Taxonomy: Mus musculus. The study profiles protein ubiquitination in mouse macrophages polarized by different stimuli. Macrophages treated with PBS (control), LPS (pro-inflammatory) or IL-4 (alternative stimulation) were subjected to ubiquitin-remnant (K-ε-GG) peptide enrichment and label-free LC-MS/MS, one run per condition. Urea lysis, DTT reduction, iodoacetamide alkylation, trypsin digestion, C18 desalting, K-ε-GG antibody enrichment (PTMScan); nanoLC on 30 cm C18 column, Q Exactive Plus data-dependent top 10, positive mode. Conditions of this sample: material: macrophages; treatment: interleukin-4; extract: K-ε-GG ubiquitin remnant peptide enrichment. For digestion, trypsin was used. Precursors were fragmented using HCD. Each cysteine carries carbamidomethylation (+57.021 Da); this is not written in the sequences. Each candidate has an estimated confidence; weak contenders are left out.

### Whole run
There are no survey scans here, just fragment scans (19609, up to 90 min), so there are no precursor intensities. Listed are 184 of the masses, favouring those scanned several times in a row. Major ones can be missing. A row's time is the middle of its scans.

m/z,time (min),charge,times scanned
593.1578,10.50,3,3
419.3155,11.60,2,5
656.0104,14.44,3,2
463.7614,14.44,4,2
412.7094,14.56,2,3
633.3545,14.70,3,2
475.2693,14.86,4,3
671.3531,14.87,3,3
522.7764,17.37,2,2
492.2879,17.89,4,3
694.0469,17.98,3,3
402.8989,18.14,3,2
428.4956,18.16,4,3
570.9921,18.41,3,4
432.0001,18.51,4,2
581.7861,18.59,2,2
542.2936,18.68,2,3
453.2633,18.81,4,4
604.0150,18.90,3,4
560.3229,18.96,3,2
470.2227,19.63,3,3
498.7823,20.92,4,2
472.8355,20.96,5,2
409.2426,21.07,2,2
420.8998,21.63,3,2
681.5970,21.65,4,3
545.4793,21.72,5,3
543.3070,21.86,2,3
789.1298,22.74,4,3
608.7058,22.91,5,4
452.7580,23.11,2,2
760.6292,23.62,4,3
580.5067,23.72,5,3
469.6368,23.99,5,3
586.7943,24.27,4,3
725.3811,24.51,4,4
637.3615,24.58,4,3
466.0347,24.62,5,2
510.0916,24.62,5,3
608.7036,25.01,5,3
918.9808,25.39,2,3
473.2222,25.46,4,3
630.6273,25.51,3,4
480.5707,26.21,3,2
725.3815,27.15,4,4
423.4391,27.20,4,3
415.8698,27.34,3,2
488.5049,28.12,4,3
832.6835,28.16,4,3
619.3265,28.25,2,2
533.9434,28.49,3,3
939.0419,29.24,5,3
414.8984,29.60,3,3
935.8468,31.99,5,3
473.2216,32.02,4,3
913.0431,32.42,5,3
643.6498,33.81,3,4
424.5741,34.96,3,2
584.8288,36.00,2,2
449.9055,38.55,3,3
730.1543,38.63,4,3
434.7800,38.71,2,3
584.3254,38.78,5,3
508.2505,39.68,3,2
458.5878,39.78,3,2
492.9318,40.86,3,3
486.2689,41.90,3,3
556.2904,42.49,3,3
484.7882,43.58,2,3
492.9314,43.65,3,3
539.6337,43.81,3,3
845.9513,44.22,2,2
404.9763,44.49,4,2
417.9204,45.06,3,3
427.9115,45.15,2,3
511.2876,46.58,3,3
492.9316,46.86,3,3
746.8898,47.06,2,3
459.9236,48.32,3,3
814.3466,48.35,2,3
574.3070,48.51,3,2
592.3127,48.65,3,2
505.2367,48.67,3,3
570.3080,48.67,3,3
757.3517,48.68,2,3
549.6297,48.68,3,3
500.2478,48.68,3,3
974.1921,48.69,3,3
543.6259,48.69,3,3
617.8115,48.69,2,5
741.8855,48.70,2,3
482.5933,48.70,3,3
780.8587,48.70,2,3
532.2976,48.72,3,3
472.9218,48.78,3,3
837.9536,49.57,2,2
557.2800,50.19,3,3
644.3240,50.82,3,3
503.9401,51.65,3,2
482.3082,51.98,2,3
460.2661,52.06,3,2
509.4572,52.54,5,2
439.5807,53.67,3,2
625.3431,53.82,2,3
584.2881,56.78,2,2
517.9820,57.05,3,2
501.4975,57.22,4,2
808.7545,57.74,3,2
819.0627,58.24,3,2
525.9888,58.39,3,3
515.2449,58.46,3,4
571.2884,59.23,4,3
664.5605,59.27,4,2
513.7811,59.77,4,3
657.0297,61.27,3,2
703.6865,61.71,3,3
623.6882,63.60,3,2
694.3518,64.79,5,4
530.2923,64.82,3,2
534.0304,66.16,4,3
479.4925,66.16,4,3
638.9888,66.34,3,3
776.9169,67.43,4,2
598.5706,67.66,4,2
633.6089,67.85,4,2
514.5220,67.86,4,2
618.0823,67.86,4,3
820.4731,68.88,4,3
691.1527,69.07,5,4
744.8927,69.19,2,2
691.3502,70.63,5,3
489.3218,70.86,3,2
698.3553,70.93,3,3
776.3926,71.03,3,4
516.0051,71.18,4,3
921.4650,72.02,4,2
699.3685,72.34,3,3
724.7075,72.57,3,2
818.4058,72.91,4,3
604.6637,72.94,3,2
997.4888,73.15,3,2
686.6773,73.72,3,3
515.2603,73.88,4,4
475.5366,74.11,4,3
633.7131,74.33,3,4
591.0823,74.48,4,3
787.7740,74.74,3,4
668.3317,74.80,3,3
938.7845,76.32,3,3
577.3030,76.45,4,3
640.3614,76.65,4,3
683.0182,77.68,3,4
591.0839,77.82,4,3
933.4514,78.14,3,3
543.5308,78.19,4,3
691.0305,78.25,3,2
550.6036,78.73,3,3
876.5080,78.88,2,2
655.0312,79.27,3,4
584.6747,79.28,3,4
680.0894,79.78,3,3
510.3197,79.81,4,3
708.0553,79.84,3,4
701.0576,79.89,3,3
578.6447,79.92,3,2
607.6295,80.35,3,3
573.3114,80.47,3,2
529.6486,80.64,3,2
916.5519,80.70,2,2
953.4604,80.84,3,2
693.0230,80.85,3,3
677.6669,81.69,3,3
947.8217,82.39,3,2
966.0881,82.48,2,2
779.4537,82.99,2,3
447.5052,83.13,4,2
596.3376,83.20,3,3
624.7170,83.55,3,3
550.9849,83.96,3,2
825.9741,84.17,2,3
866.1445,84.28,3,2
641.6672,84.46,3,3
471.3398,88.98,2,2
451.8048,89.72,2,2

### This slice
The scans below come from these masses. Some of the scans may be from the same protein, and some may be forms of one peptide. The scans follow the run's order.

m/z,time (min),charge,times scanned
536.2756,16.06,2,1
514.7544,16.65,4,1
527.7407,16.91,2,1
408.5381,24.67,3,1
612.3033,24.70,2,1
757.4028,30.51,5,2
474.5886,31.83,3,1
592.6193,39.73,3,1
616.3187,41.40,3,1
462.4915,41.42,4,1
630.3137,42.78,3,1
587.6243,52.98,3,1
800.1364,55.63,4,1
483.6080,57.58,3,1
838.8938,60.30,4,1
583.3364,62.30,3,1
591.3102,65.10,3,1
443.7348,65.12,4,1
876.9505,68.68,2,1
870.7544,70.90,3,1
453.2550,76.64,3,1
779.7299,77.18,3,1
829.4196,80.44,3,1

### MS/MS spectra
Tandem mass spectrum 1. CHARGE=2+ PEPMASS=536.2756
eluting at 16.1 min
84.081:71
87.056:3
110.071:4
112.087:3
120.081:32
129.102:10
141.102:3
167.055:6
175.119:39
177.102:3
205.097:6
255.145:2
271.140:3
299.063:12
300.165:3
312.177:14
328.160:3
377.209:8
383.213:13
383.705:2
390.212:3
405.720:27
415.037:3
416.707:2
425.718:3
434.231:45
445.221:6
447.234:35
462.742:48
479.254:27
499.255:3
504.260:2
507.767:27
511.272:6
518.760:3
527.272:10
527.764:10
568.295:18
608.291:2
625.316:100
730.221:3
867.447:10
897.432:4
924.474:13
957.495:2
What each peak is:
| m/z | ion |
|---|---|
| 625.316 | y6 |
| 462.742 | y8++ |
| 434.231 | y7++ |
| 175.119 | y1 |
| 447.234 | b3 |
| 120.081 | imm F |
| 568.295 | y5 |
| 312.177 | y2 |
| 924.474 | y8 |
| 383.213 | y3 |
| 527.764 | prec-NH3++ |
| 527.272 | prec-H2O++ |
| 867.447 | y7 |
| 205.097 | b2 |
| 511.272 | y4 |
| 897.432 | b8 |
| 110.071 | imm H |
| 112.087 | imm R-NH3 |
| 300.165 | int(GK[GG]) |
| 425.718 | y7-NH3++ |
| 177.102 | a2 |
| 608.291 | y6-NH3 |
| 504.260 | b4 |
Interpretation: FGK[GG]GGQAHR
Confidence in the match: 99%

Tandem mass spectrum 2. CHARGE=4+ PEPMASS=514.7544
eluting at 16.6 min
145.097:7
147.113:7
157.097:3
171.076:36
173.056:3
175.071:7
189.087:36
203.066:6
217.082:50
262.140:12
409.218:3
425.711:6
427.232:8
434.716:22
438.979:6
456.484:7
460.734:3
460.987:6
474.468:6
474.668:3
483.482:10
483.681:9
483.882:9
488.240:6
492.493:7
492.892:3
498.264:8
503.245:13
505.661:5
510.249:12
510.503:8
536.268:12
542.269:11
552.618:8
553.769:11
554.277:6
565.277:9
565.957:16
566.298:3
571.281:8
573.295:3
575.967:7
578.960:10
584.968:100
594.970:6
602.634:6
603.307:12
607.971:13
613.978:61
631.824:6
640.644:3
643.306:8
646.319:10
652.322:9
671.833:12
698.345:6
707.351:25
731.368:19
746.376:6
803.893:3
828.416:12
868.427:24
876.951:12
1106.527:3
What each peak is:
| m/z | ion |
|---|---|
| 584.968 | y14+++ |
| 613.978 | y15+++ |
| 217.082 | b2 |
| 189.087 | a2 |
| 707.351 | y12++ |
| 868.427 | y7 |
| 434.716 | y7++ |
| 731.368 | y6 |
| 503.245 | y8++ |
| 603.307 | y10++ |
| 262.140 | y2 |
| 510.249 | prec-H2O++++ |
| 671.833 | y11++ |
| 876.951 | y14++ |
| 828.416 | y13++ |
| 553.769 | y9++ |
| 652.322 | y16+++ |
| 498.264 | int(SPK[GG]A) |
| 427.232 | int(SPK[GG]) |
| 643.306 | b5 |
| 510.503 | prec-NH3++++ |
| 552.618 | y13+++ |
| 147.113 | y1 |
| 175.071 | int(DS-CO) |
| 425.711 | y7-H2O++ |
| 698.345 | y12-H2O++ |
| 488.240 | y4 |
| 438.979 | y14++++ |
| 460.987 | y15++++ iso1 |
| 203.066 | int(DS) |
| 460.734 | y15++++ |
| 1106.527 | y9 |
| 409.218 | int(AHVT) |
Interpretation: TDSPK[GG]AHVTHHSRPEDK
Confidence in the match: 99%

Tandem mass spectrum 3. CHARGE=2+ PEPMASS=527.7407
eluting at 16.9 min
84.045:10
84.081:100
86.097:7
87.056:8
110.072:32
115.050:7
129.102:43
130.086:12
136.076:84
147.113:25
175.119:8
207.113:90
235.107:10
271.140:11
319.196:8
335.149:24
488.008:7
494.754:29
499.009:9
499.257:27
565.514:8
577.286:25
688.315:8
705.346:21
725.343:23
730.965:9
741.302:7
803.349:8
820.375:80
What each peak is:
| m/z | ion |
|---|---|
| 207.113 | a2 |
| 136.076 | imm Y |
| 820.375 | y5 |
| 577.286 | y3 |
| 335.149 | y2 |
| 705.346 | y4 |
| 235.107 | b2 |
| 84.045 | imm Q-NH3 |
| 175.119 | y1 |
| 803.349 | y5-NH3 |
| 688.315 | y4-NH3 |
Interpretation: AYDQK[GG]CR
Confidence in the match: 99%

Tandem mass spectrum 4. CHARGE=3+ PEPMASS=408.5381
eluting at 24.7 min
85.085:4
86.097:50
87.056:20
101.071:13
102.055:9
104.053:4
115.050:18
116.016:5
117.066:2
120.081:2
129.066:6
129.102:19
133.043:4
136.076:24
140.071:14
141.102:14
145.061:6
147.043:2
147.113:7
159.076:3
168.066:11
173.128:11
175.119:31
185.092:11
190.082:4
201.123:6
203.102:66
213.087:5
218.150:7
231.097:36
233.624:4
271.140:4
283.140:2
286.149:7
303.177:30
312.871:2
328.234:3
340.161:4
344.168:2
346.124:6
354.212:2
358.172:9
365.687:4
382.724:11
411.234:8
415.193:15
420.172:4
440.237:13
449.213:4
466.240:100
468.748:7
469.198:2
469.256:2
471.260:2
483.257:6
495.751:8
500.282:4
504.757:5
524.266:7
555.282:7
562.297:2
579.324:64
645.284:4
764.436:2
What each peak is:
| m/z | ion |
|---|---|
| 466.240 | y3 |
| 203.102 | a2 |
| 579.324 | y4 |
| 86.097 | imm L/I |
| 231.097 | b2 |
| 175.119 | y1 |
| 303.177 | y2 |
| 136.076 | imm Y |
| 415.193 | int(DGK[GG]) |
| 101.071 | imm Q |
| 102.055 | imm E |
| 411.234 | y5++ |
| 286.149 | y2-NH3 |
| 346.124 | b3 |
| 213.087 | b2-H2O |
| 449.213 | y3-NH3 |
| 233.624 | y3++ |
| 645.284 | b5 |
| 562.297 | y4-NH3 |
Interpretation: TEDGK[GG]IYQR
Confidence in the match: 99%

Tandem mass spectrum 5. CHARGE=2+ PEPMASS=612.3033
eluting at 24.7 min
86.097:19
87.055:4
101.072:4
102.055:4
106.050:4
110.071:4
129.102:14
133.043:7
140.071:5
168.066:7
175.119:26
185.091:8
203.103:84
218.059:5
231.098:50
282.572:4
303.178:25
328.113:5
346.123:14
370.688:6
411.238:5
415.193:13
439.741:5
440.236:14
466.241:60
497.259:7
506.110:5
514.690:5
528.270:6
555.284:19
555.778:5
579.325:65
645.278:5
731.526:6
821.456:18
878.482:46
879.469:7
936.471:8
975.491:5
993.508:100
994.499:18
The same neutral mass as scan 4, at another charge and at about the same time. Shared peaks include that scan's b2, b3, b5, y1, y2, y3, y4 and y5++.
What each peak is:
| m/z | ion |
|---|---|
| 993.508 | y7 |
| 203.103 | a2 |
| 579.325 | y4 |
| 466.241 | y3 |
| 231.098 | b2 |
| 878.482 | y6 |
| 175.119 | y1 |
| 303.178 | y2 |
| 86.097 | imm L/I |
| 821.456 | y5 |
| 346.123 | b3 |
| 415.193 | int(DGK[GG]) |
| 497.259 | y7++ |
| 370.688 | b6-H2O++ |
| 975.491 | y7-H2O |
| 328.113 | b3-H2O |
| 645.278 | b5 |
| 439.741 | y6++ |
| 411.238 | y5++ |
| 102.055 | imm E |
| 101.072 | imm Q |
Interpretation: TEDGK[GG]IYQR
Confidence in the match: 99%

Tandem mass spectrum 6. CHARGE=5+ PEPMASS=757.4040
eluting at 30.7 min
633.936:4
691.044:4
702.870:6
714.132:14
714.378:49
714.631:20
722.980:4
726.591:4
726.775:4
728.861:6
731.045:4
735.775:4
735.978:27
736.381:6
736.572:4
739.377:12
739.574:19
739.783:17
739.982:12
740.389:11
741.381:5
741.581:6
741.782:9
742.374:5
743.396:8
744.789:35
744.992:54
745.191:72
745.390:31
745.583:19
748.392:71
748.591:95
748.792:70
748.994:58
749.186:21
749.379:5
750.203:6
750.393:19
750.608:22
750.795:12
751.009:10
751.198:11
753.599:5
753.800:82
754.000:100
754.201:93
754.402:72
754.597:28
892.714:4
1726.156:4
What each peak is: no ion series assigned
Interpretation: no confident match

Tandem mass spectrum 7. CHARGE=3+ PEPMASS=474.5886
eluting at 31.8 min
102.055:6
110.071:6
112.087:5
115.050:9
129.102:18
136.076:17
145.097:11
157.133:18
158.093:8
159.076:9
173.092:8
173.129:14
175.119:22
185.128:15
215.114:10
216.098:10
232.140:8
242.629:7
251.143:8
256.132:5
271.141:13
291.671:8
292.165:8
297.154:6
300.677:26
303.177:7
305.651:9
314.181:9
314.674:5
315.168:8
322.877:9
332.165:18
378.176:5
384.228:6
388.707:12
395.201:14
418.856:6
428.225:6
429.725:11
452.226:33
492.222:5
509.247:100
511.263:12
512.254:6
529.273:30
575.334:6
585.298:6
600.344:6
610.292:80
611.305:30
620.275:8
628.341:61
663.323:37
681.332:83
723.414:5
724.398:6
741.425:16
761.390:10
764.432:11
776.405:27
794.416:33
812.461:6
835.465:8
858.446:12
What each peak is:
| m/z | ion |
|---|---|
| 509.247 | y5 |
| 681.332 | y7 |
| 610.292 | y6 |
| 628.341 | b5 |
| 663.323 | y7-H2O |
| 452.226 | y4 |
| 794.416 | y8 |
| 529.273 | b4 |
| 776.405 | y8-H2O |
| 175.119 | y1 |
| 332.165 | y7-H2O++ |
| 157.133 | int(IA-CO) |
| 136.076 | imm Y |
| 741.425 | b6 |
| 185.128 | int(IA) |
| 395.201 | y3 |
| 511.263 | b4-H2O |
| 388.707 | y8-H2O++ |
| 145.097 | int(AT-CO) |
| 216.098 | int(NT) |
| 215.114 | y2-NH3 |
| 314.181 | b2 |
| 115.050 | int(GG) |
| 159.076 | int(TG) |
| 305.651 | y6++ |
| 232.140 | y2 |
| 158.093 | y1-NH3 |
| 173.092 | int(AT) |
| 315.168 | int(NTV) |
| 724.398 | b6-NH3 |
| 600.344 | a5 |
| 428.225 | b3 |
| 297.154 | b2-NH3 |
| 812.461 | b7 |
| 112.087 | imm R-NH3 |
| 314.674 | b5++ |
| 492.222 | y5-NH3 |
| 256.132 | b4-H2O++ |
| 723.414 | b6-H2O |
| 378.176 | y3-NH3 |
Interpretation: AK[GG]NTVIATGGYGR
Confidence in the match: 99%

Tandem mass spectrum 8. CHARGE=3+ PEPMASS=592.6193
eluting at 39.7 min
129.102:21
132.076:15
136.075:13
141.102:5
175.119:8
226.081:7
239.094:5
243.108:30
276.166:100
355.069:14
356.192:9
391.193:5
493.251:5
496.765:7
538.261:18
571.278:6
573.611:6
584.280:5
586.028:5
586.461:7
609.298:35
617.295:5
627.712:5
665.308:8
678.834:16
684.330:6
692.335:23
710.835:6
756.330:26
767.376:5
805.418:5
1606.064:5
What each peak is:
| m/z | ion |
|---|---|
| 276.166 | y2 |
| 609.298 | y5 |
| 243.108 | b2 |
| 756.330 | y6 |
| 692.335 | y6-CH4SO |
| 538.261 | y4 |
| 678.834 | y11-CH4SO++ |
| 356.192 | b3 |
| 175.119 | y1 |
| 226.081 | b2-NH3 |
| 684.330 | b11-H2O++ |
| 710.835 | y11++ |
| 767.376 | y12++ |
| 584.280 | b9++ |
| 391.193 | y3 |
| 805.418 | y7-CH4SO |
| 493.251 | b4 |
Interpretation: NQLHGDK[GG]LM[Oxidation]AFDTR
Confidence in the match: 99%

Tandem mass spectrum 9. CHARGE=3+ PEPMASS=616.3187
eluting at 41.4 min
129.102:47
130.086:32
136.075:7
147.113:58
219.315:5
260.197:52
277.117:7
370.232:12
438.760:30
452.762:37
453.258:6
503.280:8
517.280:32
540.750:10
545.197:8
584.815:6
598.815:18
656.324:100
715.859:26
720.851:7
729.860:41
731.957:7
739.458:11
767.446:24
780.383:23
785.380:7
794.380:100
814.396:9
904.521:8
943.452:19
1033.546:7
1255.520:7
What each peak is:
| m/z | ion |
|---|---|
| 794.380 | b12++ |
| 656.324 | b10++ |
| 147.113 | y1 |
| 260.197 | y2 |
| 129.102 | y1-H2O |
| 729.860 | b11++ |
| 452.762 | b7++ |
| 130.086 | y1-NH3 |
| 517.280 | b8++ |
| 767.446 | b6 |
| 943.452 | y7 |
| 598.815 | b9++ |
| 739.458 | a6 |
| 540.750 | y8++ |
| 814.396 | y6 |
| 904.521 | b7 |
| 545.197 | int(HEYD) |
| 277.117 | int(FE) |
| 785.380 | b12-H2O++ |
| 720.851 | b11-H2O++ |
| 1033.546 | b8 |
| 136.075 | imm Y |
Interpretation: RPTK[GG]GIHEYDFEIK
Confidence in the match: 99%

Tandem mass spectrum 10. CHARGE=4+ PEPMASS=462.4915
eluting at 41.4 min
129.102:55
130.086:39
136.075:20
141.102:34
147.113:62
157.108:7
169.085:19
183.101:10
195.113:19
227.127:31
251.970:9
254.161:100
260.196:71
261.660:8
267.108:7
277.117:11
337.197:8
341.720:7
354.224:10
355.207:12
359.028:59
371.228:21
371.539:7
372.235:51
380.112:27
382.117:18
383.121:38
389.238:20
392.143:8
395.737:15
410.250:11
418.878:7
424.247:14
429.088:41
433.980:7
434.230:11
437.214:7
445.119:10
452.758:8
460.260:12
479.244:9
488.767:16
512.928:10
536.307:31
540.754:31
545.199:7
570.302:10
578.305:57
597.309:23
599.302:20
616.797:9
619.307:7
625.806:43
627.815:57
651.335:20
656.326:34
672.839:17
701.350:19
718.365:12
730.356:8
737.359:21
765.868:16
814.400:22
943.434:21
The same neutral mass as scan 9, in a different charge state and at about the same time. Recurring here: scan 9's b7++, b10++, y1, y2, y6, y7 and y8++.
What each peak is:
| m/z | ion |
|---|---|
| 254.161 | b2 |
| 260.196 | y2 |
| 147.113 | y1 |
| 129.102 | y1-H2O |
| 625.806 | y10++ |
| 130.086 | y1-NH3 |
| 656.326 | b10++ |
| 536.307 | y4 |
| 540.754 | y8++ |
| 814.400 | y6 |
| 371.228 | y3-H2O |
| 943.434 | y7 |
| 651.335 | y5 |
| 136.075 | imm Y |
| 389.238 | y3 |
| 355.207 | b3 |
| 616.797 | y10-H2O++ |
| 337.197 | b3-H2O |
| 452.758 | b7++ |
| 392.143 | int(DFE) |
| 545.199 | int(HEYD) |
| 437.214 | int(GIHE) |
Interpretation: RPTK[GG]GIHEYDFEIK
Confidence in the match: 99%

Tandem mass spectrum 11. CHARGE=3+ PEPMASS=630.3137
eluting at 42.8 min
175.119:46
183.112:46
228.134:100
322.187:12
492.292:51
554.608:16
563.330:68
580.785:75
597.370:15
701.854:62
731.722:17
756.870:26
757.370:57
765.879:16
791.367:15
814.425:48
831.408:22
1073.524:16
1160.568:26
What each peak is:
| m/z | ion |
|---|---|
| 228.134 | b2 |
| 580.785 | y10++ |
| 563.330 | y5 |
| 701.854 | y11++ |
| 757.370 | y12-NH3++ |
| 492.292 | y4 |
| 814.425 | y7 |
| 175.119 | y1 |
| 1160.568 | y10 |
| 756.870 | y12-H2O++ |
| 831.408 | y13++ |
| 765.879 | y12++ |
| 554.608 | y13+++ |
| 1073.524 | y9 |
| 322.187 | y2 |
Interpretation: LNMQK[GG]SMQNHAAVFR
Confidence in the match: 99%

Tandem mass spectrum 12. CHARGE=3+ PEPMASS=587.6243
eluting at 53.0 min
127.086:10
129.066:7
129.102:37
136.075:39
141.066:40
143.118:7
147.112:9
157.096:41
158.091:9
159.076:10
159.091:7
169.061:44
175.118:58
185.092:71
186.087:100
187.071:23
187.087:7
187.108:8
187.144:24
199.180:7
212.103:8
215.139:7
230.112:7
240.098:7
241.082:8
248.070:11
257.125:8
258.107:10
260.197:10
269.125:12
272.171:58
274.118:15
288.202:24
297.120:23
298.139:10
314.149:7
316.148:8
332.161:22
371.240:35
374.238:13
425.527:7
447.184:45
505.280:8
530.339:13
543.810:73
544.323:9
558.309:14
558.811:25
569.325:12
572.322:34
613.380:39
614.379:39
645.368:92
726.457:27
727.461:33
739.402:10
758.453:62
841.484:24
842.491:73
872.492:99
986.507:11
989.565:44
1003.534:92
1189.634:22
What each peak is:
| m/z | ion |
|---|---|
| 186.087 | b2 |
| 872.492 | y6 |
| 1003.534 | y7 |
| 645.368 | y4 |
| 758.453 | y5 |
| 175.118 | y1 |
| 169.061 | b2-NH3 |
| 288.202 | y2 |
| 297.120 | b4-NH3 |
| 1189.634 | y9 |
| 530.339 | y3 |
| 986.507 | y7-NH3 |
| 298.139 | int(ESV-H2O) |
| 258.107 | int(AGE) |
| 158.091 | a2 |
| 316.148 | int(ESV) |
| 257.125 | b3 |
| 240.098 | b3-NH3 |
| 314.149 | b4 |
Interpretation: ANAGEESVMNLDK[GG]LR
Confidence in the match: 99%

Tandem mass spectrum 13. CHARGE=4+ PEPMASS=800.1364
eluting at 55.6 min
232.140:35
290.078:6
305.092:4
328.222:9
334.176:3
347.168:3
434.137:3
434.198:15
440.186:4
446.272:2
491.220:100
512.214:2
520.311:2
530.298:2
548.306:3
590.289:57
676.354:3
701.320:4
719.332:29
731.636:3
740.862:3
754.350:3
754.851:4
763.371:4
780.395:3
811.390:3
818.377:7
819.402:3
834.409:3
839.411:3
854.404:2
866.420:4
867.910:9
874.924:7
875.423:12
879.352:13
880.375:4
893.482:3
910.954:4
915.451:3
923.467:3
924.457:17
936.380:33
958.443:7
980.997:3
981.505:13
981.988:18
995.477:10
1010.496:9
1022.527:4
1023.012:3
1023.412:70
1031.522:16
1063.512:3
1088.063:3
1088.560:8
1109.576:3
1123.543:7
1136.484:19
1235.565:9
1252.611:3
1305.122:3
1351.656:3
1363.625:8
What each peak is:
| m/z | ion |
|---|---|
| 491.220 | y5 |
| 1023.412 | y10 |
| 590.289 | y6 |
| 232.140 | y2 |
| 936.380 | y9 |
| 719.332 | y7 |
| 1136.484 | y11 |
| 981.988 | b17++ |
| 1031.522 | b18++ |
| 434.198 | y4 |
| 879.352 | y8 |
| 1235.565 | y12 |
| 328.222 | b3 |
| 1363.625 | y13 |
| 958.443 | y19++ |
| 290.078 | int(CE) |
| 440.186 | y8++ |
| 701.320 | y7-H2O |
| 1022.527 | b18-H2O++ |
| 305.092 | int(SGC) |
| 1023.012 | b18-NH3++ |
| 347.168 | y3 |
| 1088.063 | b19++ |
| 548.306 | b5 |
| 334.176 | int(LGY) |
| 520.311 | a5 |
| 530.298 | b5-H2O |
| 512.214 | y10++ |
Interpretation: TLLGYYNQSK[GG]GGSHTIQVISGCEVGSDGR
Confidence in the match: 99%

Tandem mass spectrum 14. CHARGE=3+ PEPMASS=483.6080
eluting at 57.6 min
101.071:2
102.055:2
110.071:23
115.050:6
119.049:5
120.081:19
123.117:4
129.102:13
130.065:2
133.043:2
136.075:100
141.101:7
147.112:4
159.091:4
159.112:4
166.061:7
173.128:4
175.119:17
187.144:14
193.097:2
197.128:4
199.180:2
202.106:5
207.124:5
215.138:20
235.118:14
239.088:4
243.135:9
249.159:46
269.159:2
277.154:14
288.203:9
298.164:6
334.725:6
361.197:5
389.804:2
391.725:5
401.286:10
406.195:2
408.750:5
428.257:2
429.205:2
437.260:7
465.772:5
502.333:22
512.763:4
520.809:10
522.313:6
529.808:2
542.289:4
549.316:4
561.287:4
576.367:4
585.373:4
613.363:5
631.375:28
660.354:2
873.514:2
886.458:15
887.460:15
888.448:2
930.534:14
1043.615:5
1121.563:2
What each peak is:
| m/z | ion |
|---|---|
| 136.075 | imm Y |
| 249.159 | a2 |
| 631.375 | y5 |
| 502.333 | y4 |
| 215.138 | int(TL) |
| 175.119 | y1 |
| 277.154 | b2 |
| 187.144 | int(TL-CO) |
| 930.534 | y7 |
| 401.286 | y3 |
| 288.203 | y2 |
| 243.135 | int(LE) |
| 437.260 | y6++ |
| 522.313 | y8++ |
| 1043.615 | y8 |
| 613.363 | y5-H2O |
| 465.772 | y7++ |
| 542.289 | int(ELGK[GG]) |
| 197.128 | int(TL-H2O) |
| 406.195 | b3 |
| 429.205 | int(GK[GG]E) |
| 428.257 | y6-H2O++ |
| 102.055 | imm E |
| 873.514 | y6 |
Interpretation: YLELGK[GG]ETLLR
Confidence in the match: 85%
Not ruled out: YLEIGK[GG]ETLLR 10%

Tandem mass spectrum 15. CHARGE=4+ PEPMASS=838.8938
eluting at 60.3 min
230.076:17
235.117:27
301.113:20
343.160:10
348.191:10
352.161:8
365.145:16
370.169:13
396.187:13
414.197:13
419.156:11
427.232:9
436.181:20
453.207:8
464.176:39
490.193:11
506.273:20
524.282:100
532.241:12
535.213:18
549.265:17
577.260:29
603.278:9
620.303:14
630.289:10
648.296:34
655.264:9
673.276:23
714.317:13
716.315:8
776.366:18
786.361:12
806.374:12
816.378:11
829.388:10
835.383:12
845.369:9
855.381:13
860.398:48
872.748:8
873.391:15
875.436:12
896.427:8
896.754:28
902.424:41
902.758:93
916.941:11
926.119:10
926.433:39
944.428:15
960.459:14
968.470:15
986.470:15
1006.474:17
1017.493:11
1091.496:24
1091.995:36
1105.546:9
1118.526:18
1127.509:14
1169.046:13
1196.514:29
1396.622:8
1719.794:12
What each peak is:
| m/z | ion |
|---|---|
| 524.282 | y5 |
| 902.758 | y24+++ iso1 |
| 860.398 | y14++ |
| 902.424 | y24+++ |
| 464.176 | b5 |
| 648.296 | b7 |
| 577.260 | b6 |
| 506.273 | y5-H2O |
| 436.181 | a5 |
| 776.366 | y7 |
| 230.076 | b3 |
| 1006.474 | y9 |
| 549.265 | a6 |
| 620.303 | a7 |
| 960.459 | y16++ |
| 370.169 | int(PGSQ) |
| 714.317 | int(PDCK[GG]V) |
| 875.436 | y8 |
| 1719.794 | y14 |
| 916.941 | y15++ |
| 630.289 | b7-H2O |
| 348.191 | int(YAL) |
| 427.232 | y4 |
| 1105.546 | y10 |
| 352.161 | int(VHD) |
Interpretation: GGDYALAPGSQTSDLSLPDCK[GG]VMVHDPHSLA
Confidence in the match: 90%

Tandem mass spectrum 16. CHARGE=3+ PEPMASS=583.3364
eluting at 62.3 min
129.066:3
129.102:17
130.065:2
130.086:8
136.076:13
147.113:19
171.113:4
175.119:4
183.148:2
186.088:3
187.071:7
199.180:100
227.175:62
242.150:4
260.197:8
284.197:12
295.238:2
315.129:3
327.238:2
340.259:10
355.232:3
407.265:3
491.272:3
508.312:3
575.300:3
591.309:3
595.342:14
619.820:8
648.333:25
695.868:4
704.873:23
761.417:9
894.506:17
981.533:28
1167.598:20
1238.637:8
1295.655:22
What each peak is:
| m/z | ion |
|---|---|
| 199.180 | a2 |
| 227.175 | b2 |
| 981.533 | y8 |
| 648.333 | y12++ |
| 704.873 | y13++ |
| 1295.655 | y12 |
| 1167.598 | y10 |
| 147.113 | y1 |
| 129.102 | y1-H2O |
| 894.506 | y7 |
| 595.342 | y5 |
| 284.197 | int(LLG) |
| 340.259 | b3 |
| 761.417 | y14++ |
| 1238.637 | y11 |
| 130.086 | y1-NH3 |
| 260.197 | y2 |
| 619.820 | y11++ |
| 187.071 | int(GE) |
| 171.113 | int(LG) |
| 695.868 | y13-H2O++ |
| 242.150 | int(LGA) |
| 186.088 | int(GAG) |
| 407.265 | y3 |
| 355.232 | int(LLGA) |
| 508.312 | y4 |
| 129.066 | int(GA) |
| 315.129 | int(GAGE) |
| 491.272 | y8++ |
| 575.300 | y10-H2O++ |
Interpretation: ILLLGAGESGK[GG]STFLK
Confidence in the match: 99%

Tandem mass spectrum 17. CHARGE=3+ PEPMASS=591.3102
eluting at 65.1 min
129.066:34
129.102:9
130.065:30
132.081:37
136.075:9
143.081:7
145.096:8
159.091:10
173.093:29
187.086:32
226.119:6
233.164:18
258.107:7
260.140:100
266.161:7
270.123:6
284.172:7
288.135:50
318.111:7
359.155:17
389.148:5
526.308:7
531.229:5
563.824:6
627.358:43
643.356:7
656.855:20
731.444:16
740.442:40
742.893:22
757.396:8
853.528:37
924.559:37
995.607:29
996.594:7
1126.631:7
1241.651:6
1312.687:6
What each peak is:
| m/z | ion |
|---|---|
| 260.140 | a2 |
| 288.135 | b2 |
| 627.358 | y4 |
| 740.442 | y5 |
| 924.559 | y7 |
| 853.528 | y6 |
| 995.607 | y8 |
| 173.093 | int(TA) |
| 742.893 | y13++ |
| 656.855 | y11++ |
| 359.155 | int(TAAD) |
| 159.091 | imm W |
| 129.102 | y1-H2O |
| 145.096 | int(TA-CO) |
| 318.111 | int(ADM) |
| 284.172 | y2 |
| 266.161 | y2-H2O |
| 1126.631 | y9 |
| 143.081 | int(AA) |
| 526.308 | y3 |
| 258.107 | int(AAD) |
| 1312.687 | y11 |
| 270.123 | b2-H2O |
| 1241.651 | y10 |
| 563.824 | y9++ |
| 389.148 | int(AADM) |
Interpretation: TWTAADMAALITK[GG]HK
Confidence in the match: 99%

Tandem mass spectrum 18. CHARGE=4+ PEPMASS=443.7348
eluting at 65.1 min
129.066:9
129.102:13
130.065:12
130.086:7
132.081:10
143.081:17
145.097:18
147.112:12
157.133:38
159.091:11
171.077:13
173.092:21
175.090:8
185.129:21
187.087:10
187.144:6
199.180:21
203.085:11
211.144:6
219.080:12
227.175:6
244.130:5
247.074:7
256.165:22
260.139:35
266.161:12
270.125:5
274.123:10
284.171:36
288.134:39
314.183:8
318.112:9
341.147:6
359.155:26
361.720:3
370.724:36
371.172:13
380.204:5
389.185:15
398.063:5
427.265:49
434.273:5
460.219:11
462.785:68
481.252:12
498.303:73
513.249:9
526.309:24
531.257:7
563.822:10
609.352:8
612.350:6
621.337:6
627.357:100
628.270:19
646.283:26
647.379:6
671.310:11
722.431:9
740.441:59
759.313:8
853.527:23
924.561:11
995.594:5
The same neutral mass as scan 17, at another charge and at about the same time. Shared peaks include scan 17's y2, y3, y4, y5, y6, y7, y8 and y9++.
What each peak is:
| m/z | ion |
|---|---|
| 627.357 | y4 |
| 498.303 | y8++ |
| 462.785 | y7++ |
| 740.441 | y5 |
| 427.265 | y6++ |
| 288.134 | b2 |
| 157.133 | int(AL-CO) |
| 370.724 | y5++ |
| 284.171 | y2 |
| 260.139 | a2 |
| 359.155 | int(TAAD) |
| 646.283 | b6 |
| 526.309 | y3 |
| 853.527 | y6 |
| 256.165 | int(AAL) |
| 173.092 | int(TA) |
| 199.180 | int(LI-CO) |
| 185.129 | int(AL) |
| 628.270 | b6-H2O |
| 145.097 | int(TA-CO) |
| 143.081 | int(AA) |
| 389.185 | b3 |
| 371.172 | b3-H2O |
| 129.102 | y1-H2O |
| 481.252 | int(TK[GG]H) |
| 266.161 | y2-H2O |
| 147.112 | y1 |
| 219.080 | int(DM-CO) |
| 460.219 | b4 |
| 924.561 | y7 |
| 159.091 | imm W |
| 203.085 | int(MA) |
| 274.123 | int(MAA) |
| 563.822 | y9++ |
| 722.431 | y5-H2O |
| 513.249 | b5-H2O |
| 318.112 | int(ADM) |
| 175.090 | int(MA-CO) |
| 609.352 | y4-H2O |
| 759.313 | b7-H2O |
| 314.183 | y4++ |
| 531.257 | b5 |
| 130.086 | y1-NH3 |
| 247.074 | int(DM) |
| 621.337 | y10++ |
| 227.175 | int(LI) |
| 244.130 | int(TAA) |
| 995.594 | y8 |
| 270.125 | b2-H2O |
| 380.204 | int(K[GG]H) |
| 361.720 | y5-H2O++ |
Interpretation: TWTAADMAALITK[GG]HK
Confidence in the match: 99%

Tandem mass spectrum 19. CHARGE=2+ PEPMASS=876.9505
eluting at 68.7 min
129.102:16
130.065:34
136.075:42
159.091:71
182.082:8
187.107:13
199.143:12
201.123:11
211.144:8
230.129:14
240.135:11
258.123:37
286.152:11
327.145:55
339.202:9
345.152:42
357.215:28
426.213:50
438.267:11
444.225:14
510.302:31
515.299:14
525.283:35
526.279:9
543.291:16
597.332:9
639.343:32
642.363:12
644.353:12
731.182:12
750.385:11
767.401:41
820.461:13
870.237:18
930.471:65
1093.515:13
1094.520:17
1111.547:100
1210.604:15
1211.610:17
What each peak is:
| m/z | ion |
|---|---|
| 1111.547 | y8 |
| 159.091 | imm W |
| 327.145 | b3-H2O |
| 426.213 | b4-H2O |
| 345.152 | b3 |
| 136.075 | imm Y |
| 767.401 | int(PLGK[GG]EQ) |
| 258.123 | b2 |
| 525.283 | b5-H2O |
| 639.343 | int(PLGK[GG]E) |
| 510.302 | int(PLGK[GG]) |
| 357.215 | int(ASVV) |
| 1094.520 | y8-NH3 |
| 1211.610 | y9 iso1 |
| 543.291 | b5 |
| 1210.604 | y9 |
| 444.225 | b4 |
| 515.299 | a5 |
| 230.129 | a2 |
| 187.107 | int(SV) |
| 1093.515 | y8-H2O |
| 199.143 | int(VV) |
| 642.363 | b6 |
| 182.082 | y1 |
| 211.144 | int(PL) |
Interpretation: WASVVVPLGK[GG]EQYY
Confidence in the match: 90%

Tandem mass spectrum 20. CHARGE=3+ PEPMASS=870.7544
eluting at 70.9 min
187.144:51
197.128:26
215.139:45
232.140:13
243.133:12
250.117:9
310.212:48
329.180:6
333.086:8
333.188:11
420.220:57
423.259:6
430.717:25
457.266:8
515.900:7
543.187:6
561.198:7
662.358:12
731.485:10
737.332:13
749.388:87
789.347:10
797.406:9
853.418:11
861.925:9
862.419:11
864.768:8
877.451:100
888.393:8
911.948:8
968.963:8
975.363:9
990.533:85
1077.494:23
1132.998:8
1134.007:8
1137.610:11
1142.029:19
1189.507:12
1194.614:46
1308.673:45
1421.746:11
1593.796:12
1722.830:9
What each peak is:
| m/z | ion |
|---|---|
| 877.451 | y7 |
| 749.388 | y6 |
| 990.533 | y8 |
| 420.220 | y4 |
| 187.144 | a2 |
| 310.212 | b3-H2O |
| 1194.614 | y10 |
| 215.139 | b2 |
| 1308.673 | y11 |
| 197.128 | b2-H2O |
| 430.717 | y7-NH3++ |
| 1077.494 | y19++ |
| 1142.029 | y20++ |
| 232.140 | y2 |
| 1189.507 | b11 |
| 1593.796 | y14 |
| 243.133 | int(LE) |
| 662.358 | y5 |
| 1137.610 | y9 |
| 1421.746 | y12 |
| 853.418 | y15-NH3++ |
| 333.188 | y3 |
| 789.347 | b7 |
| 861.925 | y15++ |
| 797.406 | y14++ |
| 1722.830 | y15 |
| 1132.998 | y20-H2O++ |
| 968.963 | y17++ |
| 457.266 | b4 |
| 333.086 | int(GCD) |
| 329.180 | int(IQS) |
Interpretation: LTLEGCDVEGDINGFIQSK[GG]STGR
Confidence in the match: 99%

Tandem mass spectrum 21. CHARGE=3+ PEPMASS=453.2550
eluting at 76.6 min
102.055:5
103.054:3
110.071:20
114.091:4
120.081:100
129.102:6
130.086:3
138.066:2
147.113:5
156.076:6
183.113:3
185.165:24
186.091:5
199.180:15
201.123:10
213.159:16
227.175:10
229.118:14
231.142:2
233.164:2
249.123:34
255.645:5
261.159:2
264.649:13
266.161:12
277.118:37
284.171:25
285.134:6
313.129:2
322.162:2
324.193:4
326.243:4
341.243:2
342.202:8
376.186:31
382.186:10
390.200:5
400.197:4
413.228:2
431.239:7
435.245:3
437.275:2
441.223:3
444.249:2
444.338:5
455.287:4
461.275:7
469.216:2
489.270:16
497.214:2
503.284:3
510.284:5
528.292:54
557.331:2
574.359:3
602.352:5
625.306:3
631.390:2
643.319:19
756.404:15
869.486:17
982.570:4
What each peak is: no ion series assigned
Interpretation: no reliable match

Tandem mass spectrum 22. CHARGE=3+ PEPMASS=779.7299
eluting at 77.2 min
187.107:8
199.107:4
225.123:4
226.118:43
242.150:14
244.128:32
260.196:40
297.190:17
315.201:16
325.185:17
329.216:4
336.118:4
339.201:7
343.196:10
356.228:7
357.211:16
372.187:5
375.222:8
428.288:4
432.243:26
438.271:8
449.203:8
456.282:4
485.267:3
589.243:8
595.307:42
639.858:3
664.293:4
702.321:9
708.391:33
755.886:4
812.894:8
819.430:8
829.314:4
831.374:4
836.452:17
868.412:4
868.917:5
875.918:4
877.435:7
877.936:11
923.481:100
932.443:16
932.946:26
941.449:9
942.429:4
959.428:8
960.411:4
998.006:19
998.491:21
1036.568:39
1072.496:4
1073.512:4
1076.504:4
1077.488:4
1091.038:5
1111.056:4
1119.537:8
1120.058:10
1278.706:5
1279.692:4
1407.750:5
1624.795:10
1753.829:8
What each peak is:
| m/z | ion |
|---|---|
| 923.481 | y8 |
| 226.118 | b3-H2O |
| 595.307 | y5 |
| 260.196 | y2 |
| 1036.568 | y9 |
| 708.391 | y6 |
| 244.128 | b3 |
| 432.243 | y4 |
| 932.946 | y15-NH3++ |
| 998.006 | y16++ |
| 836.452 | y7 |
| 325.185 | b4-H2O |
| 932.443 | y15-H2O++ |
| 315.201 | a4 |
| 357.211 | y3-H2O |
| 242.150 | int(LQ) |
| 877.936 | y14++ iso1 |
| 1624.795 | y13 |
| 343.196 | b4 |
| 941.449 | y15++ |
| 819.430 | y7-NH3 |
| 449.203 | int(LYGD) |
| 375.222 | y3 |
| 187.107 | int(SV) |
| 438.271 | b5-H2O |
| 812.894 | y13++ |
| 1119.537 | y19++ |
| 1753.829 | y14 |
| 877.435 | y14++ |
| 356.228 | int(K[GG]I) |
| 1407.750 | y11 |
| 1278.706 | y10 |
| 868.917 | y14-NH3++ |
| 372.187 | int(EK[GG]) |
| 1091.038 | y18++ |
| 456.282 | b5 |
| 1111.056 | y19-NH3++ |
| 428.288 | a5 |
| 336.118 | int(YGD) |
| 868.412 | y14-H2O++ |
| 639.858 | y10++ |
| 485.267 | int(EK[GG]I) |
Interpretation: VGSVLQEGCEK[GG]ISQLYGDLK
Confidence in the match: 99%

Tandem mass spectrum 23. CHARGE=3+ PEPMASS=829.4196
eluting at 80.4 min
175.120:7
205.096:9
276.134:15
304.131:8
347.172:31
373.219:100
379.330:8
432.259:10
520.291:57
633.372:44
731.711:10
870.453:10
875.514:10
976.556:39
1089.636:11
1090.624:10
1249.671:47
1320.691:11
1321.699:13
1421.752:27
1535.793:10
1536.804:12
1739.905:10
What each peak is:
| m/z | ion |
|---|---|
| 373.219 | y3 |
| 520.291 | y4 |
| 1249.671 | y9 |
| 633.372 | y5 |
| 976.556 | y7 |
| 347.172 | b4 |
| 1421.752 | y11 |
| 276.134 | int(AFG) |
| 1321.699 | y10 iso1 |
| 1536.804 | y12 iso1 |
| 1320.691 | y10 |
| 1089.636 | y8 |
| 875.514 | y6 |
| 870.453 | y14++ |
| 1535.793 | y12 |
| 1739.905 | y14 |
| 205.096 | int(FG) |
| 175.120 | y1 |
Interpretation: AAFGLSEAGFNTACLTK[GG]LFPTR
Confidence in the match: 99%

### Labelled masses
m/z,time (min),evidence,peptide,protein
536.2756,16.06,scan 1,FGK[GG]GGQAHR,Sdha
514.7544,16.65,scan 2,TDSPK[GG]AHVTHHSRPEDK,H2-K1
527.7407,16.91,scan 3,AYDQK[GG]CR,Pstpip1
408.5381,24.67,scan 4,TEDGK[GG]IYQR,Sdha
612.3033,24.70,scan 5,TEDGK[GG]IYQR,Sdha
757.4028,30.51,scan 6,not assigned,-
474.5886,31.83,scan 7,AK[GG]NTVIATGGYGR,Sdha
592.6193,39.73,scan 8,NQLHGDK[GG]LM[Oxidation]AFDTR,Gna13
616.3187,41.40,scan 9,RPTK[GG]GIHEYDFEIK,Gna13
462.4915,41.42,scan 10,RPTK[GG]GIHEYDFEIK,Gna13
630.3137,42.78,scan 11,LNMQK[GG]SMQNHAAVFR,Sdha
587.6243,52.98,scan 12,ANAGEESVMNLDK[GG]LR,Sdha
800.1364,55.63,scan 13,TLLGYYNQSK[GG]GGSHTIQVISGCEVGSDGR,H2-K1
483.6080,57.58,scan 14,YLELGK[GG]ETLLR,a variant or close relative of H2-K1
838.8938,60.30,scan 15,GGDYALAPGSQTSDLSLPDCK[GG]VMVHDPHSLA,H2-K1
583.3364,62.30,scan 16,ILLLGAGESGK[GG]STFLK,Gna13 (or a close relative)
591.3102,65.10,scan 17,TWTAADMAALITK[GG]HK,H2-K1 (or a close relative)
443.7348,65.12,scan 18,TWTAADMAALITK[GG]HK,H2-K1 (or a close relative)
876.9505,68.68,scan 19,WASVVVPLGK[GG]EQYY,H2-K1
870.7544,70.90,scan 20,LTLEGCDVEGDINGFIQSK[GG]STGR,Pstpip1
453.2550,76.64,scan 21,not assigned,-
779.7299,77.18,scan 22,VGSVLQEGCEK[GG]ISQLYGDLK,Sdha
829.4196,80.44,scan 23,AAFGLSEAGFNTACLTK[GG]LFPTR,Sdha

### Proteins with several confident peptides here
- Scans 1, 4, 5, 7, 11, 12, 22 and 23: 7 peptides of Succinate dehydrogenase [ubiquinone] flavoprotein subunit, mitochondrial (Sdha, Q8K2B3). These scans cover residues 76-97, 163-171, 180-188, 249-261, 486-500 and 513-547 of its 664 residues.
- Scans 2, 13, 14, 15, 17, 18 and 19: 6 peptides of H-2 class I histocompatibility antigen, K-B alpha chain (H2-K1, P01901) or of its close relatives.
- Scans 3 and 20: 2 peptides of Proline-serine-threonine phosphatase-interacting protein 1 (Pstpip1, P97814). These scans cover residues 143-149 and 254-276 of its 415 residues.
- Scans 8, 9, 10 and 16: 3 peptides of Guanine nucleotide-binding protein subunit alpha-13 (Gna13, P27601). These scans cover residues 51-66, 115-128 and 201-214 of its 377 residues. 1 of the peptides could also come from a close relative.